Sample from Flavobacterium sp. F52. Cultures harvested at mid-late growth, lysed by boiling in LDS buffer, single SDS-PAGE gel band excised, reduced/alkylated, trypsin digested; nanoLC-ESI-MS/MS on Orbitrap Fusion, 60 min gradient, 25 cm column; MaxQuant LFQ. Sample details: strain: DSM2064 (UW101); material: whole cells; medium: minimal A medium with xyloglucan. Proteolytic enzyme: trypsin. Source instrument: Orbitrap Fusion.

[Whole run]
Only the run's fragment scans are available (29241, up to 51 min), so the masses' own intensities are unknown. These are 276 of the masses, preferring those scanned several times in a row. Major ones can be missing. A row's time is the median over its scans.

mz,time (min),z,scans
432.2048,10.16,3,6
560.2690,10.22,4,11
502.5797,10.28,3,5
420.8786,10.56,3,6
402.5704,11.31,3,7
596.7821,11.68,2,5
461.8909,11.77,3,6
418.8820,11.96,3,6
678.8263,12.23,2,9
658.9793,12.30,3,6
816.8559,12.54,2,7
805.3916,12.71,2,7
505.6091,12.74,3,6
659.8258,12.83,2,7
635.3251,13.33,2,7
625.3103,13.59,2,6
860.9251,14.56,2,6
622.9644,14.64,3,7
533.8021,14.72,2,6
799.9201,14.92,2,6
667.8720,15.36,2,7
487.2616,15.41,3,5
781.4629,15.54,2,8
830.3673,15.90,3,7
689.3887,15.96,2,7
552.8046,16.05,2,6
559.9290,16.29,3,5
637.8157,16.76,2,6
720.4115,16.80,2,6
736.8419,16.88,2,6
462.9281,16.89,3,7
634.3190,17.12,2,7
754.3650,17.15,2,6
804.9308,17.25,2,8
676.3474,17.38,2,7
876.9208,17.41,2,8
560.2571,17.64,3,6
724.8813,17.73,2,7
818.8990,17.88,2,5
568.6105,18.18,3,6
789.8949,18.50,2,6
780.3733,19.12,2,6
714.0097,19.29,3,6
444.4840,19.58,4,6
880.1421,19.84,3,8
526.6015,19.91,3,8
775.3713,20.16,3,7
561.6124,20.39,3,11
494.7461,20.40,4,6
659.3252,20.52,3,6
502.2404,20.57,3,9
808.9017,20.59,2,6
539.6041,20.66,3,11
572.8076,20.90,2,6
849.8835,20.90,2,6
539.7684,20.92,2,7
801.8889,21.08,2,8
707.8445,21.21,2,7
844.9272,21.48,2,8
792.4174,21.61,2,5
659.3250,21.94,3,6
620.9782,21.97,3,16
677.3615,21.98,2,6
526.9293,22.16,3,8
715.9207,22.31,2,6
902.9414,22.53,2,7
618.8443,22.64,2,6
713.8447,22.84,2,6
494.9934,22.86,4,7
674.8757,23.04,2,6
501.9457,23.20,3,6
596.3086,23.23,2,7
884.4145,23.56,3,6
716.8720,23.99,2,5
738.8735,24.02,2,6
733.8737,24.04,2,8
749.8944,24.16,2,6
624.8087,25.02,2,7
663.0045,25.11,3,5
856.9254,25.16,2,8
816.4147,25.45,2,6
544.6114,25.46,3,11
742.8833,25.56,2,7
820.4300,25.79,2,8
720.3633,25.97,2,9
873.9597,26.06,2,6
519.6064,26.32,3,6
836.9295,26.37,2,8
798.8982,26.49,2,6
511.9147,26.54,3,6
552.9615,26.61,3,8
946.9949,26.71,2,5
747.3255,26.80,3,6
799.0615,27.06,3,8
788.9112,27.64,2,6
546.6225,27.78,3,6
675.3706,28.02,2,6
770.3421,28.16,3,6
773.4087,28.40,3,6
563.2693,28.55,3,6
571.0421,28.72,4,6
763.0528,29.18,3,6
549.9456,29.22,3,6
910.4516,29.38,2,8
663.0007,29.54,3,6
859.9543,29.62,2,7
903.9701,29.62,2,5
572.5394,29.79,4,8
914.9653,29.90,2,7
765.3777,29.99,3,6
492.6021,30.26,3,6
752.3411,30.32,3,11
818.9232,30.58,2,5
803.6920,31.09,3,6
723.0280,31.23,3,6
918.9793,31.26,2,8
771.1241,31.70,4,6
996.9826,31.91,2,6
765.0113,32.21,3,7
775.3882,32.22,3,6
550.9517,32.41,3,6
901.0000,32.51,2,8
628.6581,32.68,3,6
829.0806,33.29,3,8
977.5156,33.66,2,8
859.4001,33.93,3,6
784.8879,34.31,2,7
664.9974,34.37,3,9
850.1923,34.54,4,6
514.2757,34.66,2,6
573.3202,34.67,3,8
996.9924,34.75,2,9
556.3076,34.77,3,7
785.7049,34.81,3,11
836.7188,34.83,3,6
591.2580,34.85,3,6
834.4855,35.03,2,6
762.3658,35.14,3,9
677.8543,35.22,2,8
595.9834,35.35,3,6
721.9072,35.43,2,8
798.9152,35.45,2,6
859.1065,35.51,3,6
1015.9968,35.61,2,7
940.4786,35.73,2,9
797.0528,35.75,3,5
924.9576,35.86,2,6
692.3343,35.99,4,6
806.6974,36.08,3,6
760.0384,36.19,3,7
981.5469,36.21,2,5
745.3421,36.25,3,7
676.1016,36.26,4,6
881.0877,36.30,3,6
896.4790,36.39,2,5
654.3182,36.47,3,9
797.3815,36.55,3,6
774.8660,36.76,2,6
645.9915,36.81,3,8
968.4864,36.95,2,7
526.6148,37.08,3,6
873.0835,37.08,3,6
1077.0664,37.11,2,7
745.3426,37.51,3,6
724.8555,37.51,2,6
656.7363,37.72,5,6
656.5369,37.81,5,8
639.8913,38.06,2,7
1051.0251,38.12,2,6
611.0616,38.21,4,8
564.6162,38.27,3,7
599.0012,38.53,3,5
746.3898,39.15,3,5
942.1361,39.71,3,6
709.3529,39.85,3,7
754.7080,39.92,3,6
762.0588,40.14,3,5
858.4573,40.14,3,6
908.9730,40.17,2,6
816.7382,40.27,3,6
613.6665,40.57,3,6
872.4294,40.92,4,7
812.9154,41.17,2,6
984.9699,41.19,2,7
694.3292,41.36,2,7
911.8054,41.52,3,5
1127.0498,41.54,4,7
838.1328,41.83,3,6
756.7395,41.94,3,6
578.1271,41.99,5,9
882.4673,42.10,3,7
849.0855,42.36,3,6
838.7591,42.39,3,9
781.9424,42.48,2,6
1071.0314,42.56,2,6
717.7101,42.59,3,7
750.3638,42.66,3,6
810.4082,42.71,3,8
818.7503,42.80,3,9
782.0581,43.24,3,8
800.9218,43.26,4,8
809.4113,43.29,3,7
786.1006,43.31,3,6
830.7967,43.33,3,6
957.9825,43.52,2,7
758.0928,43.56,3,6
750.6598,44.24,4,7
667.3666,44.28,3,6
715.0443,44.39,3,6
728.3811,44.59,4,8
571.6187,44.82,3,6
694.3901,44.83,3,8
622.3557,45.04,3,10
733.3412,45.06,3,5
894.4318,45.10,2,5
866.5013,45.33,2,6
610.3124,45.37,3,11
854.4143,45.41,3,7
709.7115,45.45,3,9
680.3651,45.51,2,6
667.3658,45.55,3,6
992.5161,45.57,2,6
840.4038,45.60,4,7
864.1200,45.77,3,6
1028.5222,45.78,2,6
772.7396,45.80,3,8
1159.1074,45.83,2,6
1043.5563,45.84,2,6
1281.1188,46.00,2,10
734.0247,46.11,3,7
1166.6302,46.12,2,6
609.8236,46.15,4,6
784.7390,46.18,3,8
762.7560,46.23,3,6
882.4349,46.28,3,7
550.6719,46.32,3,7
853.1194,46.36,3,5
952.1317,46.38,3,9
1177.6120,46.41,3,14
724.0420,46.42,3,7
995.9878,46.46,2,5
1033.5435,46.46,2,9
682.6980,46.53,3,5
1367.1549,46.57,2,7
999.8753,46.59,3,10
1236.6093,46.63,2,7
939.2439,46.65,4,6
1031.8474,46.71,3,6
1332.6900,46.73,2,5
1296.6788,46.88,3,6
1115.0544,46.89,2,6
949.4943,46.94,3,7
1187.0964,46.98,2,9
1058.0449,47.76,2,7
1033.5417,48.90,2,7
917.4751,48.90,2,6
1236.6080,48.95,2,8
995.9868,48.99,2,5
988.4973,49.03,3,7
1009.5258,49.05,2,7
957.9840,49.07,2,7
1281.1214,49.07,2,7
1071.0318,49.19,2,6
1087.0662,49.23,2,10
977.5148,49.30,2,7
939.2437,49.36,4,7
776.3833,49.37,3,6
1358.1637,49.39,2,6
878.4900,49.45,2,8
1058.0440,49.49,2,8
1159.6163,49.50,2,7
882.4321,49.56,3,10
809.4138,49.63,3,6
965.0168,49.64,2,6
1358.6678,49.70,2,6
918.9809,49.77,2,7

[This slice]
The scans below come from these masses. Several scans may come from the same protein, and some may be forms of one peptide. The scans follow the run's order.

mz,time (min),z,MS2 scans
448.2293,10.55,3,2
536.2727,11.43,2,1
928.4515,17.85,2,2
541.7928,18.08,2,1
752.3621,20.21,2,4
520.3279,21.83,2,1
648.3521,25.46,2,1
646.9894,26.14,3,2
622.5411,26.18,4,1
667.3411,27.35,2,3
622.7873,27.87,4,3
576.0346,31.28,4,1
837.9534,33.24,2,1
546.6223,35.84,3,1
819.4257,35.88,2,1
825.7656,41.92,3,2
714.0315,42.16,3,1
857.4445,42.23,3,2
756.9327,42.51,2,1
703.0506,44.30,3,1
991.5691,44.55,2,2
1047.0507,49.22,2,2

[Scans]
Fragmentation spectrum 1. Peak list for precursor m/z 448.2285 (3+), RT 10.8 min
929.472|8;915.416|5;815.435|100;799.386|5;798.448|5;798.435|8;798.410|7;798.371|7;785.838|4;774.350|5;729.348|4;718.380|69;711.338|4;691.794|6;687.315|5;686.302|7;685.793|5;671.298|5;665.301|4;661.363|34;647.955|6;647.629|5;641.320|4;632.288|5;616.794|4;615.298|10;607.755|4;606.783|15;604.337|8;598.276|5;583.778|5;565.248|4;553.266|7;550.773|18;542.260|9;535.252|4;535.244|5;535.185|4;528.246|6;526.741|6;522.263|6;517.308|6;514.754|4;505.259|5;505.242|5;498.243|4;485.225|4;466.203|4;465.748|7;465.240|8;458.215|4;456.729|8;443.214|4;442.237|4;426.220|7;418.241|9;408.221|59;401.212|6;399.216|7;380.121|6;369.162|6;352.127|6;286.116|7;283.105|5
ID: LEGNNPGGSVKDR (99%)
Explained peaks: 399.216 is y8-H2O^2, 401.212 is y3-NH3, 408.221 is y8^2, 418.241 is y3, 456.729 is y9-NH3^2, 465.240 is y9^2, 517.308 is y4, 522.263 is y10^2, 528.246 is b5, 542.260 is y11-NH3^2, 550.773 is y11^2, 604.337 is y5, 606.783 is y12-NH3^2, 615.298 is y12^2, 661.363 is y6, 718.380 is y7, 798.410 is y8-NH3, 815.435 is y8, 929.472 is y9

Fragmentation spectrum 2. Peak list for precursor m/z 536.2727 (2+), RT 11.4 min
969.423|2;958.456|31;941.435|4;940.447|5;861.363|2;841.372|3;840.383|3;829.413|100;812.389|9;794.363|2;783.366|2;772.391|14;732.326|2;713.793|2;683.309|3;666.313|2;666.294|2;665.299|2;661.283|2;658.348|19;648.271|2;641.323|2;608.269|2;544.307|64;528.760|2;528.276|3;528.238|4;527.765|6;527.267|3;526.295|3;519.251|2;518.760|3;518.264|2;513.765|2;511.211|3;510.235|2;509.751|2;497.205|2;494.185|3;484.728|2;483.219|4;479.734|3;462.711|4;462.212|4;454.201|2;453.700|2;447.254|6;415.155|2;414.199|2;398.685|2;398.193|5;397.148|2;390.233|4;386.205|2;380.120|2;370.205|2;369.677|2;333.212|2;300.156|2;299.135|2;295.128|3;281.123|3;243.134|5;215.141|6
Compared with scan 1, this peptide measures about 271.13 Da lighter. Recurring here: that scan's b5. Shifted by that mass: scan 1's y5 to 333.212 (y3 here), y6 to 390.233 (y4 here), y7 to 447.254 (y5 here), y8 to 544.307 (y6 here), y9 to 658.348 (y7 here).
ID: LEGNNPGGSVK (99%)
Explained peaks: 215.141 is a2, 243.134 is b2, 299.135 is internal PGGS, 300.156 is b3, 333.212 is y3, 386.205 is a4, 390.233 is y4, 414.199 is b4, 415.155 is internal EGNN, 447.254 is y5, 479.734 is y10^2, 510.235 is b5-H2O, 511.211 is b5-NH3, 526.295 is y6-H2O, 527.267 is prec-H2O^2, 527.765 is prec-NH3^2, 528.238 is b5, 544.307 is y6, 608.269 is b6-NH3, 641.323 is y7-NH3, 658.348 is y7, 665.299 is b7-NH3, 772.391 is y8, 812.389 is y9-NH3, 829.413 is y9, 940.447 is y10-H2O, 941.435 is y10-NH3, 958.456 is y10

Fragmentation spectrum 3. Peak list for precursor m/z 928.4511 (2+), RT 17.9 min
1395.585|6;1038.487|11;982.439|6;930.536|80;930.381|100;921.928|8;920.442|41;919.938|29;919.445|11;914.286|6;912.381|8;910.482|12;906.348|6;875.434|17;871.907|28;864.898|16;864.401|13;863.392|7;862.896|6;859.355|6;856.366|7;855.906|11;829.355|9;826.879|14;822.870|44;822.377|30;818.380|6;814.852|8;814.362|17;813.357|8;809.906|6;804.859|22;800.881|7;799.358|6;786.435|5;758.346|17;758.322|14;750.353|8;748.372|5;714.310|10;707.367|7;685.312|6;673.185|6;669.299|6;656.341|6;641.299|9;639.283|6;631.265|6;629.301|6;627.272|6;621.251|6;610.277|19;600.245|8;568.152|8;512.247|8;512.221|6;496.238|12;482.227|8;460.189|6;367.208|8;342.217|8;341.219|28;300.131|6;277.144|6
ID: LVQFSDQYHKNEYGK (99%)
Explained peaks: 341.219 is b3, 496.238 is y4, 610.277 is y5, 641.299 is y10^2, 758.346 is y12^2, 813.357 is y13-H2O^2, 818.380 is b13-NH3^2, 822.377 is y13^2, 826.879 is b13^2, 862.896 is y14-H2O^2, 863.392 is y14-NH3^2, 871.907 is y14^2, 875.434 is y7, 919.445 is prec-H2O^2, 919.938 is prec-NH3^2, 920.442 is prec-NH3^2 isotope, 1038.487 is y8

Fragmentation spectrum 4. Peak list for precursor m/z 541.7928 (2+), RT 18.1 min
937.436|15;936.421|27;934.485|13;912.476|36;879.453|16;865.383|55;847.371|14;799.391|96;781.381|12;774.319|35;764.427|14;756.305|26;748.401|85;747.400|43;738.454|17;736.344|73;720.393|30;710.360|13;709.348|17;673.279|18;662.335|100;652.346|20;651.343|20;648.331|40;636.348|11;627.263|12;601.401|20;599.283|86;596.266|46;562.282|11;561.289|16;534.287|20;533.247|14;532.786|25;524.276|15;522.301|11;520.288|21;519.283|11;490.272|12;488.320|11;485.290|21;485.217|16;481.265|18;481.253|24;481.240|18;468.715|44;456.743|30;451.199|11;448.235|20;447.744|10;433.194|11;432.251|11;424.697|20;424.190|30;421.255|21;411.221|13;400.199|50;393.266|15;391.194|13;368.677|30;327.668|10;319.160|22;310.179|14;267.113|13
ID: GILHTEIDGK (85%) / GLLHTEIDGK (15%)
Leucine and isoleucine cannot be told apart here.
Explained peaks for the leading candidate: 319.160 is y3, 391.194 is y7-H2O^2, 400.199 is y7^2, 421.255 is b4, 456.743 is y8^2, 481.240 is internal LHTE, 522.301 is b5, 532.786 is prec-H2O^2, 561.289 is y5, 651.343 is b6, 662.335 is y6, 764.427 is b7, 781.381 is y7-H2O, 799.391 is y7, 879.453 is b8, 912.476 is y8

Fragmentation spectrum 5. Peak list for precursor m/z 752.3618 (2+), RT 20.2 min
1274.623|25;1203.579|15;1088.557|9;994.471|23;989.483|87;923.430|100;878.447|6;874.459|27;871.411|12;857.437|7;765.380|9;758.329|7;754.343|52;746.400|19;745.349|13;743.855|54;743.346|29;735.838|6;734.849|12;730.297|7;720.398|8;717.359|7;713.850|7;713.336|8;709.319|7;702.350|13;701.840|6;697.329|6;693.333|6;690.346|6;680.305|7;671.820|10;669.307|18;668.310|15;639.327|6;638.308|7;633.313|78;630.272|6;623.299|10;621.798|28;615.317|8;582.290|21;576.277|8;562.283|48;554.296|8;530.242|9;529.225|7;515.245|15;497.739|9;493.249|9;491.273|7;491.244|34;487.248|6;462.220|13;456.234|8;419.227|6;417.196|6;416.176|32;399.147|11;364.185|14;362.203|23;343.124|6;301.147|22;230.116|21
ID: TQADVDQLAAETNK (99%)
Explained peaks: 230.116 is b2, 301.147 is b3, 362.203 is y3, 399.147 is b4-NH3, 416.176 is b4, 487.248 is a5, 491.244 is y4, 515.245 is b5, 562.283 is y5, 615.317 is y6-H2O, 630.272 is b6, 633.313 is y6, 693.333 is y13-NH3^2, 701.840 is y13^2, 743.855 is prec-NH3^2, 746.400 is y7, 758.329 is b7, 857.437 is y8-NH3, 871.411 is b8, 874.459 is y8, 989.483 is y9, 1088.557 is y10, 1203.579 is y11, 1274.623 is y12
Apparently also in the isolation window: YVTFAPSAPGHDSR/2 at m/z 752.86, with 364.185 is b3, 582.290 is b5, 668.310 is y6, 923.430 is y9, 994.471 is y10

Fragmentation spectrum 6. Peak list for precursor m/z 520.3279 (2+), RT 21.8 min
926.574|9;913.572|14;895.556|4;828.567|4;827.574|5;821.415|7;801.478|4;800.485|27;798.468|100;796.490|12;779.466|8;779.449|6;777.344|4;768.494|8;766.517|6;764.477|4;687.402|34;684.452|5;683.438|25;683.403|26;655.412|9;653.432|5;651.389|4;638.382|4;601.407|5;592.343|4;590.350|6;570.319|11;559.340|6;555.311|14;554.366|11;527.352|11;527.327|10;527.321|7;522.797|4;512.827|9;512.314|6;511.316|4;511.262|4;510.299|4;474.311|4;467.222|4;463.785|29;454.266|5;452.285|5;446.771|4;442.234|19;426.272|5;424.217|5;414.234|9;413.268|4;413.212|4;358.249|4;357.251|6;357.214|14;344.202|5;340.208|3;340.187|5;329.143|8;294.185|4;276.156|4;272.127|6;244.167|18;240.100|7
ID: LKDGVGLLPK (99%)
Explained peaks: 244.167 is y2, 329.143 is internal DGVG, 340.187 is b3-NH3, 357.214 is b3, 357.251 is y3, 414.234 is b4, 463.785 is y9^2, 511.316 is prec-H2O^2, 527.352 is y5, 570.319 is b6, 655.412 is a7, 683.403 is b7, 683.438 is y7, 768.494 is a8, 779.466 is b8-NH3, 796.490 is b8, 798.468 is y8, 926.574 is y9

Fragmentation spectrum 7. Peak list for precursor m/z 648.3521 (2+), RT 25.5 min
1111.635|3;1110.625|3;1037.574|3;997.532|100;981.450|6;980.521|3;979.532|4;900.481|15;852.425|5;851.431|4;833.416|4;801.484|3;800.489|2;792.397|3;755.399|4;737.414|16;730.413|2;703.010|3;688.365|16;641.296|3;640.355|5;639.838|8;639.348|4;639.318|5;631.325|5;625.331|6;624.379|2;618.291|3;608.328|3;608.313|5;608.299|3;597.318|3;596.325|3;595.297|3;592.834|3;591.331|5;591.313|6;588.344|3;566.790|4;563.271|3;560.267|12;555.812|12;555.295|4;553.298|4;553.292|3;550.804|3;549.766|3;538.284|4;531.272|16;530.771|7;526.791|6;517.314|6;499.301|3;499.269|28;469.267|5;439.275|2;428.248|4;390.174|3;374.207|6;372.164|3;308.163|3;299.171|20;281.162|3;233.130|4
ID: NALPYLADKYK (99%)
Explained peaks: 281.162 is b3-H2O, 299.171 is b3, 374.207 is internal LPY, 428.248 is internal LADK, 499.269 is y8^2, 553.298 is y4, 555.812 is y9^2, 560.267 is internal PYLAD, 566.790 is b10-NH3^2, 591.331 is y10^2, 639.348 is prec-H2O^2, 639.838 is prec-NH3^2, 688.365 is internal PYLADK, 737.414 is y6, 900.481 is y7, 997.532 is y8, 1110.625 is y9, 1111.635 is y9 isotope

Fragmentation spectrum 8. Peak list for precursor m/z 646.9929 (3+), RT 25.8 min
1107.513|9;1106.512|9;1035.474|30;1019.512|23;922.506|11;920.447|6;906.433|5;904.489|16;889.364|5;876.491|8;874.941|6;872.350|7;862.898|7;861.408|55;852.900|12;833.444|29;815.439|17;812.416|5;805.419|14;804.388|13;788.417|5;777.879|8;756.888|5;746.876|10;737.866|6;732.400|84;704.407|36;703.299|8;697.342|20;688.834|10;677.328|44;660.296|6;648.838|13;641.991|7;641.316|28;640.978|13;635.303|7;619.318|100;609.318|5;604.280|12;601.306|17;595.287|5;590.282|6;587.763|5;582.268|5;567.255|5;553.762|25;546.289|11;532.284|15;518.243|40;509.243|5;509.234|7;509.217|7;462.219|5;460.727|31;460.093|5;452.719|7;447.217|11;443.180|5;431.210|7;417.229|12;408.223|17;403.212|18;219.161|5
ID: RVEFSITAN(deam)DKMVNDAK (99%)
Explained peaks: 403.212 is y7^2, 408.223 is b7-H2O^2, 417.229 is b7^2, 447.217 is y4, 460.727 is y8^2, 509.234 is y9-H2O^2, 518.243 is y9^2, 532.284 is b4, 546.289 is y5, 553.762 is y10^2, 595.287 is y11-H2O^2, 601.306 is b5-H2O, 604.280 is y11^2, 619.318 is b5, 640.978 is prec-H2O^3, 641.316 is prec-NH3^3, 660.296 is y6-NH3, 677.328 is y6, 688.834 is b12-NH3^2, 697.342 is b12^2, 704.407 is a6, 732.400 is b6, 737.866 is b13-H2O^2, 746.876 is b13^2, 777.879 is y14^2, 805.419 is y7, 815.439 is b7-H2O, 833.444 is b7, 852.900 is b15-NH3^2, 861.408 is b15^2, 876.491 is a8, 904.489 is b8, 920.447 is y8, 1019.512 is b9, 1035.474 is y9, 1106.512 is y10, 1107.513 is y10 isotope

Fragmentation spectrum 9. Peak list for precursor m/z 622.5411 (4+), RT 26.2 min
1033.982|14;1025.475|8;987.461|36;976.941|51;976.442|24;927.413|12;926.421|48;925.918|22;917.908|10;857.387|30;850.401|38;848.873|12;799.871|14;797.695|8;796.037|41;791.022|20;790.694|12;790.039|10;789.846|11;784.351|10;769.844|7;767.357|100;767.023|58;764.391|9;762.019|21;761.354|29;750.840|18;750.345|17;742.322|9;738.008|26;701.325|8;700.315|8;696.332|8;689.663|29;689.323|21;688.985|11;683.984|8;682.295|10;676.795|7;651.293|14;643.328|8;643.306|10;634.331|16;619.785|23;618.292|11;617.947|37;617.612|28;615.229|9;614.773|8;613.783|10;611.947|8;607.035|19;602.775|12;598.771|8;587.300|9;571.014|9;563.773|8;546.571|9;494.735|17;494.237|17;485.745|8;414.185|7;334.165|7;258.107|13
ID: TSSFLTHDVFNNHHSESQLMR (99%)
Explained peaks: 258.107 is b3-H2O, 485.745 is b9-H2O^2, 494.237 is y8^2, 494.735 is b9^2, 617.612 is y15^3, 617.947 is y15^3 isotope, 618.292 is prec-NH3^4, 619.785 is y10^2, 634.331 is y5, 651.293 is y16^3, 676.795 is y11^2, 688.985 is y17^3, 689.323 is y17^3 isotope, 689.663 is y17^3 2nd isotope, 738.008 is y18^3, 742.322 is b13-NH3^2, 750.345 is y12^2, 750.840 is b13^2, 767.023 is y19^3, 767.357 is y19^3 isotope, 796.037 is y20^3, 799.871 is y13^2, 848.873 is y14-NH3^2, 850.401 is y7, 857.387 is y14^2, 925.918 is y15^2, 926.421 is y15^2 isotope, 927.413 is b16^2, 976.442 is y16^2, 976.941 is y16^2 isotope, 987.461 is y8

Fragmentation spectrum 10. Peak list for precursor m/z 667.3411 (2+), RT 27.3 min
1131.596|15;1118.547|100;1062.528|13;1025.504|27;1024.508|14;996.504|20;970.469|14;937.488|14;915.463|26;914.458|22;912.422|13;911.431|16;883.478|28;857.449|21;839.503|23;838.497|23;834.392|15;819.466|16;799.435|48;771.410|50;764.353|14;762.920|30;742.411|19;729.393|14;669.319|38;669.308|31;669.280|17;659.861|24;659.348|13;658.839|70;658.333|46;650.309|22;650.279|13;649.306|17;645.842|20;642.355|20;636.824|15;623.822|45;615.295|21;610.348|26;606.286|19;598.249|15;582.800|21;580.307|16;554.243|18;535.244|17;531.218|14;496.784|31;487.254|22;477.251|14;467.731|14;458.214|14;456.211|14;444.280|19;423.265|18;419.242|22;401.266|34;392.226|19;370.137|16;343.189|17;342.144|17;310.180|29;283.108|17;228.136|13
ID: SKGFDGTAFIYK (99%)
Explained peaks: 310.180 is y2, 423.265 is y3, 456.211 is b9^2, 535.244 is b5, 623.822 is y11^2, 658.333 is prec-H2O^2, 658.839 is prec-NH3^2, 742.411 is y6, 764.353 is b8, 799.435 is y7, 911.431 is b9, 914.458 is y8, 915.463 is y8 isotope, 1024.508 is b10, 1118.547 is y10

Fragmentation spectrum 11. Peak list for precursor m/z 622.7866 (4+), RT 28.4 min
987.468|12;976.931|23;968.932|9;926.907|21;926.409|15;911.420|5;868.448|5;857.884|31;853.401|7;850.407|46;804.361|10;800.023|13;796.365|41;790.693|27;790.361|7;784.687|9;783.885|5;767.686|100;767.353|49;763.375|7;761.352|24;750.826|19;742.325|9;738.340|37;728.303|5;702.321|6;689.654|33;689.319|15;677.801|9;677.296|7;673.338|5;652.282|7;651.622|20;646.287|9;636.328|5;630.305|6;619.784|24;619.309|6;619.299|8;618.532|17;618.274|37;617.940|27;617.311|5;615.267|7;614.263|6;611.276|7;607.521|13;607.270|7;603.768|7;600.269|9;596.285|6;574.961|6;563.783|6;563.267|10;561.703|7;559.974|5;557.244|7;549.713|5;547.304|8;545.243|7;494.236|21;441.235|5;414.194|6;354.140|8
Against scan 9, this peptide measures about 0.98 Da heavier. Shared peaks include that scan's y7, y8, y8^2 and y10^2. Shifted by that mass, divided by the ion's charge: that scan's y11^2 to 677.296, y12^2 to 750.826, y14^2 to 857.884, y15^2 to 926.409, y15^3 to 617.940.
ID: TSSFLTHDVFN(deam)NHHSESQLMR (90%) / TSSFLTHDVFNN(deam)HHSESQLMR (5%)
The peaks do not settle the modification site.
Explained peaks for the leading candidate: 354.140 is internal THD, 494.236 is y8^2, 547.304 is y4, 611.276 is y10-NH3^2, 617.311 is y5-NH3, 617.940 is y15^3, 618.274 is prec-H2O^4, 618.532 is prec-NH3^4, 619.309 is b6-H2O, 619.784 is y10^2, 651.622 is y16^3, 677.296 is y11^2, 677.801 is y11^2 isotope, 689.319 is y17^3, 689.654 is y17^3 isotope, 738.340 is y18^3, 742.325 is b13-H2O^2, 750.826 is y12^2, 763.375 is y6, 767.353 is y19^3, 767.686 is y19^3 isotope, 796.365 is y20^3, 850.407 is y7, 857.884 is y14^2, 926.409 is y15^2, 926.907 is y15^2 isotope, 976.931 is y16^2, 987.468 is y8

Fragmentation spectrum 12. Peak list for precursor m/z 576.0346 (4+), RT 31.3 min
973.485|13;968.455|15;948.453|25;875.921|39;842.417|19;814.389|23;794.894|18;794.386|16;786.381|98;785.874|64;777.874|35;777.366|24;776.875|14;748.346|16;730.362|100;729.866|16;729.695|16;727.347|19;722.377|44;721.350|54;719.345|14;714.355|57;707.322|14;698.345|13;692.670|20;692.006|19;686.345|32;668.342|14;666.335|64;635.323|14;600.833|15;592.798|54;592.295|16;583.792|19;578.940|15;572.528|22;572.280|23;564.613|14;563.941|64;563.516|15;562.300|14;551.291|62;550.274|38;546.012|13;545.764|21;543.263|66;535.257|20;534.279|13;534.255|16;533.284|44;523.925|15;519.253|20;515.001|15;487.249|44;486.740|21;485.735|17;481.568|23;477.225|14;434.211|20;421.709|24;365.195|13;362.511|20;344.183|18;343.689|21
ID: unknown

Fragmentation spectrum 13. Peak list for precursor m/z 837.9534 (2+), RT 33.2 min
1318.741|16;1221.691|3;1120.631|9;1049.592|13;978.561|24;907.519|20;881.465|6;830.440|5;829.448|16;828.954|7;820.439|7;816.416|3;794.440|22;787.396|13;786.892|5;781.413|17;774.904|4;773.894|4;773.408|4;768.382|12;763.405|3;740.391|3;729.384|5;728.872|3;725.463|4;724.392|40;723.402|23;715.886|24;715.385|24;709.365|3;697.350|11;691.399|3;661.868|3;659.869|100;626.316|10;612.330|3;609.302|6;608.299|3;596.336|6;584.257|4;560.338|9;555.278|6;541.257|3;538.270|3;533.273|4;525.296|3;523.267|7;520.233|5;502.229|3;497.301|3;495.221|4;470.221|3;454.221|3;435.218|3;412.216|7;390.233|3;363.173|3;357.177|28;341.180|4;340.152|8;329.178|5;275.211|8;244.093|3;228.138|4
ID: NEKLDPAISARAFSR (20%) / NEKIDPAISARAFSR (20%)
Leucine and isoleucine cannot be told apart here.
Explained peaks for the leading candidate: 244.093 is b2, 697.350 is b6, 740.391 is a7, 768.382 is b7, 794.440 is y7, 828.954 is prec-H2O^2, 829.448 is prec-NH3^2, 881.465 is b8, 907.519 is y8, 978.561 is y9

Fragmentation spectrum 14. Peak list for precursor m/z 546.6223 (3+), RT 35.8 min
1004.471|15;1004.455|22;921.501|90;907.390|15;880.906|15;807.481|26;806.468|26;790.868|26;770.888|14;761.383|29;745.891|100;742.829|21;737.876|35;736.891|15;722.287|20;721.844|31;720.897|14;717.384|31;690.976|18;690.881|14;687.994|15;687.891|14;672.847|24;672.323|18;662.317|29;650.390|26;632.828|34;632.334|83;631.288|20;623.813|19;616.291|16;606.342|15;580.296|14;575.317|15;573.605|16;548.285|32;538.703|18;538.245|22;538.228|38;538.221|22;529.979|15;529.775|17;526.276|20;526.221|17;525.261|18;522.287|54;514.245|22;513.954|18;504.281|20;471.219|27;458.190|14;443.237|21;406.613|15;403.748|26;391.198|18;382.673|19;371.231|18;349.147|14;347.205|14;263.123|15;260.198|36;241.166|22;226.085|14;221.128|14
ID: FGGINEVDGVKFDLK (99%)
Explained peaks: 260.198 is y2, 391.198 is internal KFD, 403.748 is y7^2, 458.190 is internal NEVD, 504.281 is y4-H2O, 522.287 is y4, 575.317 is y10^2, 623.813 is b12-NH3^2, 632.334 is b12^2, 650.390 is y5, 717.384 is y13^2, 736.891 is y14-H2O^2, 737.876 is b14-NH3^2, 745.891 is y14^2, 806.468 is y7, 921.501 is y8

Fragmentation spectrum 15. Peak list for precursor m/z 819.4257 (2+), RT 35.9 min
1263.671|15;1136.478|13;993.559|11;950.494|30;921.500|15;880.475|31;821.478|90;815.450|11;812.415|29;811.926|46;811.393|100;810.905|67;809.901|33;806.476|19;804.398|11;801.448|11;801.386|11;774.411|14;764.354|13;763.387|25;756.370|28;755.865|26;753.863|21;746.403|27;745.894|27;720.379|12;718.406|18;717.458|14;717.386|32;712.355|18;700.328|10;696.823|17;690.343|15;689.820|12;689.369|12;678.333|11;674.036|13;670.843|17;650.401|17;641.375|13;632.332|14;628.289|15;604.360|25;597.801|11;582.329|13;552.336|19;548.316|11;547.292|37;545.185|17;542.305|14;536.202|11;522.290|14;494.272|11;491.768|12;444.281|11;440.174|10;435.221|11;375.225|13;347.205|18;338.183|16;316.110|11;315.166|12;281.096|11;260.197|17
Same neutral mass as scan 14, in a different charge state and at about the same time. Shared peaks include scan 14's b12^2, y2, y4, y7, y8, y13^2 and y14^2.
ID: FGGINEVDGVKFDLK (99%)
Explained peaks: 260.197 is y2, 375.225 is y3, 522.290 is y4, 632.332 is b12^2, 700.328 is b7-NH3, 717.386 is y13^2, 745.894 is y14^2, 746.403 is y14^2 isotope, 806.476 is y7, 810.905 is prec-NH3^2, 921.500 is y8, 1263.671 is y11

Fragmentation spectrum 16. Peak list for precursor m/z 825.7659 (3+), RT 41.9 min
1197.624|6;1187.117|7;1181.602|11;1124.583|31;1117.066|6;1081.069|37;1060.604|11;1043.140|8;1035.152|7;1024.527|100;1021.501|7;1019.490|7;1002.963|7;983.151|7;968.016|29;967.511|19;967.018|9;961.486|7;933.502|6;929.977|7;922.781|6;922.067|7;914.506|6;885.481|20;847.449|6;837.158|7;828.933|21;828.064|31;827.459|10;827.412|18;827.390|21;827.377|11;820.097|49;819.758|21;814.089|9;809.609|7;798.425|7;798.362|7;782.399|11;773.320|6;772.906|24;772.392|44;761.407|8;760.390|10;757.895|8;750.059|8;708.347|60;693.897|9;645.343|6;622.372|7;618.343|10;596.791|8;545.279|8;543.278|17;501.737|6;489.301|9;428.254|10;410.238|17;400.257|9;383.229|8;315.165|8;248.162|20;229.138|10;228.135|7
ID: LNSIDYLLKPIDEDDLEAAVTK (99%)
Explained peaks: 228.135 is b2, 248.162 is y2, 315.165 is b3, 400.257 is y4-H2O, 410.238 is b4-H2O, 428.254 is b4, 489.301 is y5, 543.278 is b5, 618.343 is y6, 708.347 is y13^2, 750.059 is y20^3, 757.895 is b13^2, 772.392 is y14^2, 819.758 is prec-H2O^3, 820.097 is prec-NH3^3, 828.933 is y15^2, 885.481 is y16^2, 914.506 is b8-H2O, 961.486 is y9, 967.018 is y17^2, 1024.527 is y18^2, 1060.604 is b9, 1081.069 is y19^2, 1124.583 is y20^2, 1181.602 is y21^2

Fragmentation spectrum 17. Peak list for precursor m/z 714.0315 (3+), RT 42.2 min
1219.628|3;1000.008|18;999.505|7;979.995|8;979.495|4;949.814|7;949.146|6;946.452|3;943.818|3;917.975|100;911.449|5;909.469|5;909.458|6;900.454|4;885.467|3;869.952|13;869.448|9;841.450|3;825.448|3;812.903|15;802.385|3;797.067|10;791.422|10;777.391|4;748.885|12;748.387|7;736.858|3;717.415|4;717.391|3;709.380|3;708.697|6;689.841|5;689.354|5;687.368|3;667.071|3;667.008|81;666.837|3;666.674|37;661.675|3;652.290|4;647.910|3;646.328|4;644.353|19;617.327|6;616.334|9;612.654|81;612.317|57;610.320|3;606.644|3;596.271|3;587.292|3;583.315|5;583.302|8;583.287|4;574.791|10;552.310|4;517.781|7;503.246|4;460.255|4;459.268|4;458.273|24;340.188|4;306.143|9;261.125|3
ID: AAYPLEYIADNKFWPSVR (99%)
Explained peaks: 306.143 is b3, 340.188 is internal PLE, 458.273 is y4, 460.255 is y7^2, 503.246 is internal YPLE, 574.791 is y9^2, 610.320 is y10^2, 612.317 is y15^3, 612.654 is y15^3 isotope, 616.334 is internal PLEYI, 644.353 is y5, 666.674 is y16^3, 666.837 is b12-NH3^2, 667.008 is y16^3 isotope, 687.368 is internal PLEYIA, 748.387 is y12^2, 748.885 is b13^2, 791.422 is y6, 812.903 is y13^2, 869.448 is y14^2, 869.952 is y14^2 isotope, 909.469 is y15-NH3^2, 917.975 is y15^2, 999.505 is y16^2, 1219.628 is y10

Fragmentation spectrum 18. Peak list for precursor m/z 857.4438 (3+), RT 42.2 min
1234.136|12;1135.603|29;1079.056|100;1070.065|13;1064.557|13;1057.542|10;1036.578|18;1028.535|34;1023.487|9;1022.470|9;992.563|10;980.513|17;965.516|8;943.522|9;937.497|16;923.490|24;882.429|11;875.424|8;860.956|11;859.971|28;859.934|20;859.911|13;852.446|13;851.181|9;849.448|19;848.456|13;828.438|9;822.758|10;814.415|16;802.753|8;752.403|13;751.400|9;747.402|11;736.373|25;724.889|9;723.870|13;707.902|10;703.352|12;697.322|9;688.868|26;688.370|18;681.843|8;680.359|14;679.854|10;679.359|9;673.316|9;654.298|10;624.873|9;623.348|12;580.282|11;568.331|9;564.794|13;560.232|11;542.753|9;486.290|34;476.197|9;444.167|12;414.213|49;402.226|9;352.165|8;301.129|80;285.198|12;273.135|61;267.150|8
ID: none found

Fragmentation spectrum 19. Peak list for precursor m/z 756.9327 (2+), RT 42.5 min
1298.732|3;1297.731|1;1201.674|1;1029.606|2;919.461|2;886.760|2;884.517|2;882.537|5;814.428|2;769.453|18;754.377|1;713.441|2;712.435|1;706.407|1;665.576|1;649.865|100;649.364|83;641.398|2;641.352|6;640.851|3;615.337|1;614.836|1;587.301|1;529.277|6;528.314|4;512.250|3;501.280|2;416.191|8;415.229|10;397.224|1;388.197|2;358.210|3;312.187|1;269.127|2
ID: TIPGNFIGALIGPGGK isolated at M+1 (90%)
Explained peaks: 312.187 is b3, 358.210 is y4, 415.229 is y5, 416.191 is internal PGNF, 528.314 is y6, 529.277 is internal PGNFI, 640.851 is y14-NH3^2, 641.352 is y14-NH3^2 isotope, 641.398 is y7, 649.364 is y14^2, 649.865 is y14^2 isotope, 712.435 is y8, 713.441 is y8 isotope, 769.453 is y9, 882.537 is y10, 1029.606 is y11, 1297.731 is y14, 1298.732 is y14 isotope

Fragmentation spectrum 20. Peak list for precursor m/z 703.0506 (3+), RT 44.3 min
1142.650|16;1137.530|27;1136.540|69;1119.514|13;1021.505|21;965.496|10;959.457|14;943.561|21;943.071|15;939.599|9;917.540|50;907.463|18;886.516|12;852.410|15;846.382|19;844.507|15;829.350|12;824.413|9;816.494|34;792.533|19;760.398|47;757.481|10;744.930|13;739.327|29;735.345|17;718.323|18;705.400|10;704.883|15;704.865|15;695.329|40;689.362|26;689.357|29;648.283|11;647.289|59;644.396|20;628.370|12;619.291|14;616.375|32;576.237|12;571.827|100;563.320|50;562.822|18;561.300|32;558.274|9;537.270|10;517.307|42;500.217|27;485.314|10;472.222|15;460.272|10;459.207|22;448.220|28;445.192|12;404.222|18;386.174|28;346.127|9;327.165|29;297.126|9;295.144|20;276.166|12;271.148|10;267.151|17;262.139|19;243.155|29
ID: FFVSEEILPQTLSVLQTR (99%)
Explained peaks: 267.151 is a2, 276.166 is y2, 295.144 is b2, 327.165 is internal PQT, 404.222 is y3, 445.192 is internal VSEE, 459.207 is internal SEEI, 517.307 is y4, 562.822 is y10-H2O^2, 563.320 is y10-NH3^2, 571.827 is y10^2, 616.375 is y5, 628.370 is y11^2, 739.327 is b6, 816.494 is y7, 824.413 is a7, 852.410 is b7, 917.540 is y8, 965.496 is b8, 1142.650 is y10

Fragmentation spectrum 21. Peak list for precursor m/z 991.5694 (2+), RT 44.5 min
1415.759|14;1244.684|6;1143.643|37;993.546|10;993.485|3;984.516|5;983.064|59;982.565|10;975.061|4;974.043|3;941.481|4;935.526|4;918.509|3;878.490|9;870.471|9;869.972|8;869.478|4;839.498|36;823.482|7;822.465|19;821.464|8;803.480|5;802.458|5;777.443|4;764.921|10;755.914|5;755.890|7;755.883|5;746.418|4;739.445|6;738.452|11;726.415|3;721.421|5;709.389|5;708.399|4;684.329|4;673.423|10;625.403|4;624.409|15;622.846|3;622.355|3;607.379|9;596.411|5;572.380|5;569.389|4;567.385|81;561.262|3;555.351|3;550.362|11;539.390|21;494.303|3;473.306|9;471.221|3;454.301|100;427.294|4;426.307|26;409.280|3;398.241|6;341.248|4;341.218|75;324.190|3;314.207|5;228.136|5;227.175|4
ID: LLNLIGNTPLMETVNLVK (99%)
Explained peaks: 227.175 is b2, 228.136 is internal LN, 324.190 is b3-NH3, 341.218 is b3, 398.241 is internal NLIG, 426.307 is a4, 454.301 is b4, 473.306 is y4, 539.390 is a5, 550.362 is b5-NH3, 555.351 is y5-NH3, 567.385 is b5, 572.380 is y5, 596.411 is a6, 607.379 is b6-NH3, 622.846 is y11^2, 624.409 is b6, 673.423 is y6, 721.421 is b7-NH3, 738.452 is b7, 755.914 is y14-H2O^2, 764.921 is y14^2, 802.458 is y7, 821.464 is y15^2, 822.465 is b8-NH3, 839.498 is b8, 869.478 is y16-H2O^2, 869.972 is y16-NH3^2, 870.471 is y16-NH3^2 isotope, 878.490 is y16^2, 982.565 is prec-H2O^2, 983.064 is prec-NH3^2, 1143.643 is y10, 1244.684 is y11, 1415.759 is y13

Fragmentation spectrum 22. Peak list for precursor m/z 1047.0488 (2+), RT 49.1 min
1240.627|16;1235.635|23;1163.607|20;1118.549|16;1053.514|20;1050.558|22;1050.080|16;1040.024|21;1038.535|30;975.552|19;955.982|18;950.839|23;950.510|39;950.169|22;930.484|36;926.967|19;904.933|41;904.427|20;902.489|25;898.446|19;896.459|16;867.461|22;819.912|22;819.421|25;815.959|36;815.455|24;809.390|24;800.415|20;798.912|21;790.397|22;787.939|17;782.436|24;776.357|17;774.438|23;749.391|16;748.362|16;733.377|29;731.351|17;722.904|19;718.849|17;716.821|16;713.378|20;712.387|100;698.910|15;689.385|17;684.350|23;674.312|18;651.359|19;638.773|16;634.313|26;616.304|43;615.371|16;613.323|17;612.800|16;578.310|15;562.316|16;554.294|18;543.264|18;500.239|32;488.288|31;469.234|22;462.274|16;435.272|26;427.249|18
ID: LALEEGVFAGMSSGGSVAVALK (90%)
Explained peaks: 427.249 is b4, 613.323 is b6, 712.387 is b7, 898.446 is y19^2, 930.484 is b9, 975.552 is y11, 1038.535 is prec-NH3^2, 1118.549 is b11, 1163.607 is y13

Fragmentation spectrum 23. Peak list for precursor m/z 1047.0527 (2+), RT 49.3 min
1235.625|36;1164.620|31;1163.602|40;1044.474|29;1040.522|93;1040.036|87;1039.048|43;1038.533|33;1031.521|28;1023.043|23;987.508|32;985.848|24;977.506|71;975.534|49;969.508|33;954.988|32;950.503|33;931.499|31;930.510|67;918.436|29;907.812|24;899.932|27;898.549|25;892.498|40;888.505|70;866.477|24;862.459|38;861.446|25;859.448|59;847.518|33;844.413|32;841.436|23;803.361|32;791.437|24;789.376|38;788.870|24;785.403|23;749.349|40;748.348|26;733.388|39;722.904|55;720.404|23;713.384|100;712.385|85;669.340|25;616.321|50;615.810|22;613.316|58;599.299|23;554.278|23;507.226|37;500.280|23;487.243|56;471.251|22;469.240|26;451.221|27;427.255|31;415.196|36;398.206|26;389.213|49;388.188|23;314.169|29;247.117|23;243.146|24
Same precursor as scan 22 and at about the same time. Shared peaks include that scan's b4, b6, b7, y11 and y13.
ID: LALEEGVFAGMSSGGSVAVALK (90%)
Explained peaks: 314.169 is internal ALE, 427.255 is b4, 613.316 is b6, 712.385 is b7, 841.436 is b8-H2O, 859.448 is b8, 888.505 is y10, 954.988 is y20^2, 969.508 is b10-H2O, 975.534 is y11, 987.508 is b10, 1038.533 is prec-NH3^2, 1163.602 is y13

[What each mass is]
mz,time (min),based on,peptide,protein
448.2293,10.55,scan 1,LEGNNPGGSVKDR,cysM
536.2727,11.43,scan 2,LEGNNPGGSVK,cysM
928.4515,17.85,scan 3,LVQFSDQYHKNEYGK,-
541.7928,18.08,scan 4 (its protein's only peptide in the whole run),GILHTEIDGK,yvaA (rests on one peptide)
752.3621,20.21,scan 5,TQADVDQLAAETNK,-
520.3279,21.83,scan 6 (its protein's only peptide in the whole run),LKDGVGLLPK,Lipoprotein (A0A444W5A3) (rests on one peptide)
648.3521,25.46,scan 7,NALPYLADKYK,-
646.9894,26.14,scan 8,RVEFSITAN(deam)DKMVNDAK,-
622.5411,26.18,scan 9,TSSFLTHDVFNNHHSESQLMR,gcvP
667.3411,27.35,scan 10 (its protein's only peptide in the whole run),SKGFDGTAFIYK,Lipoprotein (A0AAC9GIL7) (rests on one peptide)
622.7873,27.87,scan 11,TSSFLTHDVFN(deam)NHHSESQLMR (site uncertain),gcvP
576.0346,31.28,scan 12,unlabelled,-
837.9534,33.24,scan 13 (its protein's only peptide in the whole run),NEKLDPAISARAFSR (only a guess),"M1 family peptidase (A0AA94F682), if the peptide is right (rests on one peptide)"
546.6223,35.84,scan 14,FGGINEVDGVKFDLK,-
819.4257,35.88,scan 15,FGGINEVDGVKFDLK,-
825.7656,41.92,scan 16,LNSIDYLLKPIDEDDLEAAVTK,-
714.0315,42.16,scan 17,AAYPLEYIADNKFWPSVR,a variant or close relative of gcvP
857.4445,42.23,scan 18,unlabelled,-
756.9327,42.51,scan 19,TIPGNFIGALIGPGGK isolated at M+1,pnp
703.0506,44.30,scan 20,FFVSEEILPQTLSVLQTR,gcvP
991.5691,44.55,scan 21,LLNLIGNTPLMETVNLVK,cysM
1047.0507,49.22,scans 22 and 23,LALEEGVFAGMSSGGSVAVALK,cysM

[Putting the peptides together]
- Scans 1, 2, 21, 22 and 23: 4 peptides of Cysteine synthase (cysM, A0AAC9CWM6, Flavobacterium anhuiense). These scans cover residues 6-23, 33-45 and 246-267 of its 295 residues.
- Scans 9, 11, 17 and 20: 3 peptides of Glycine dehydrogenase (decarboxylating) (gcvP, A0A444VWM7, Flavobacterium anhuiense) or of its close relatives.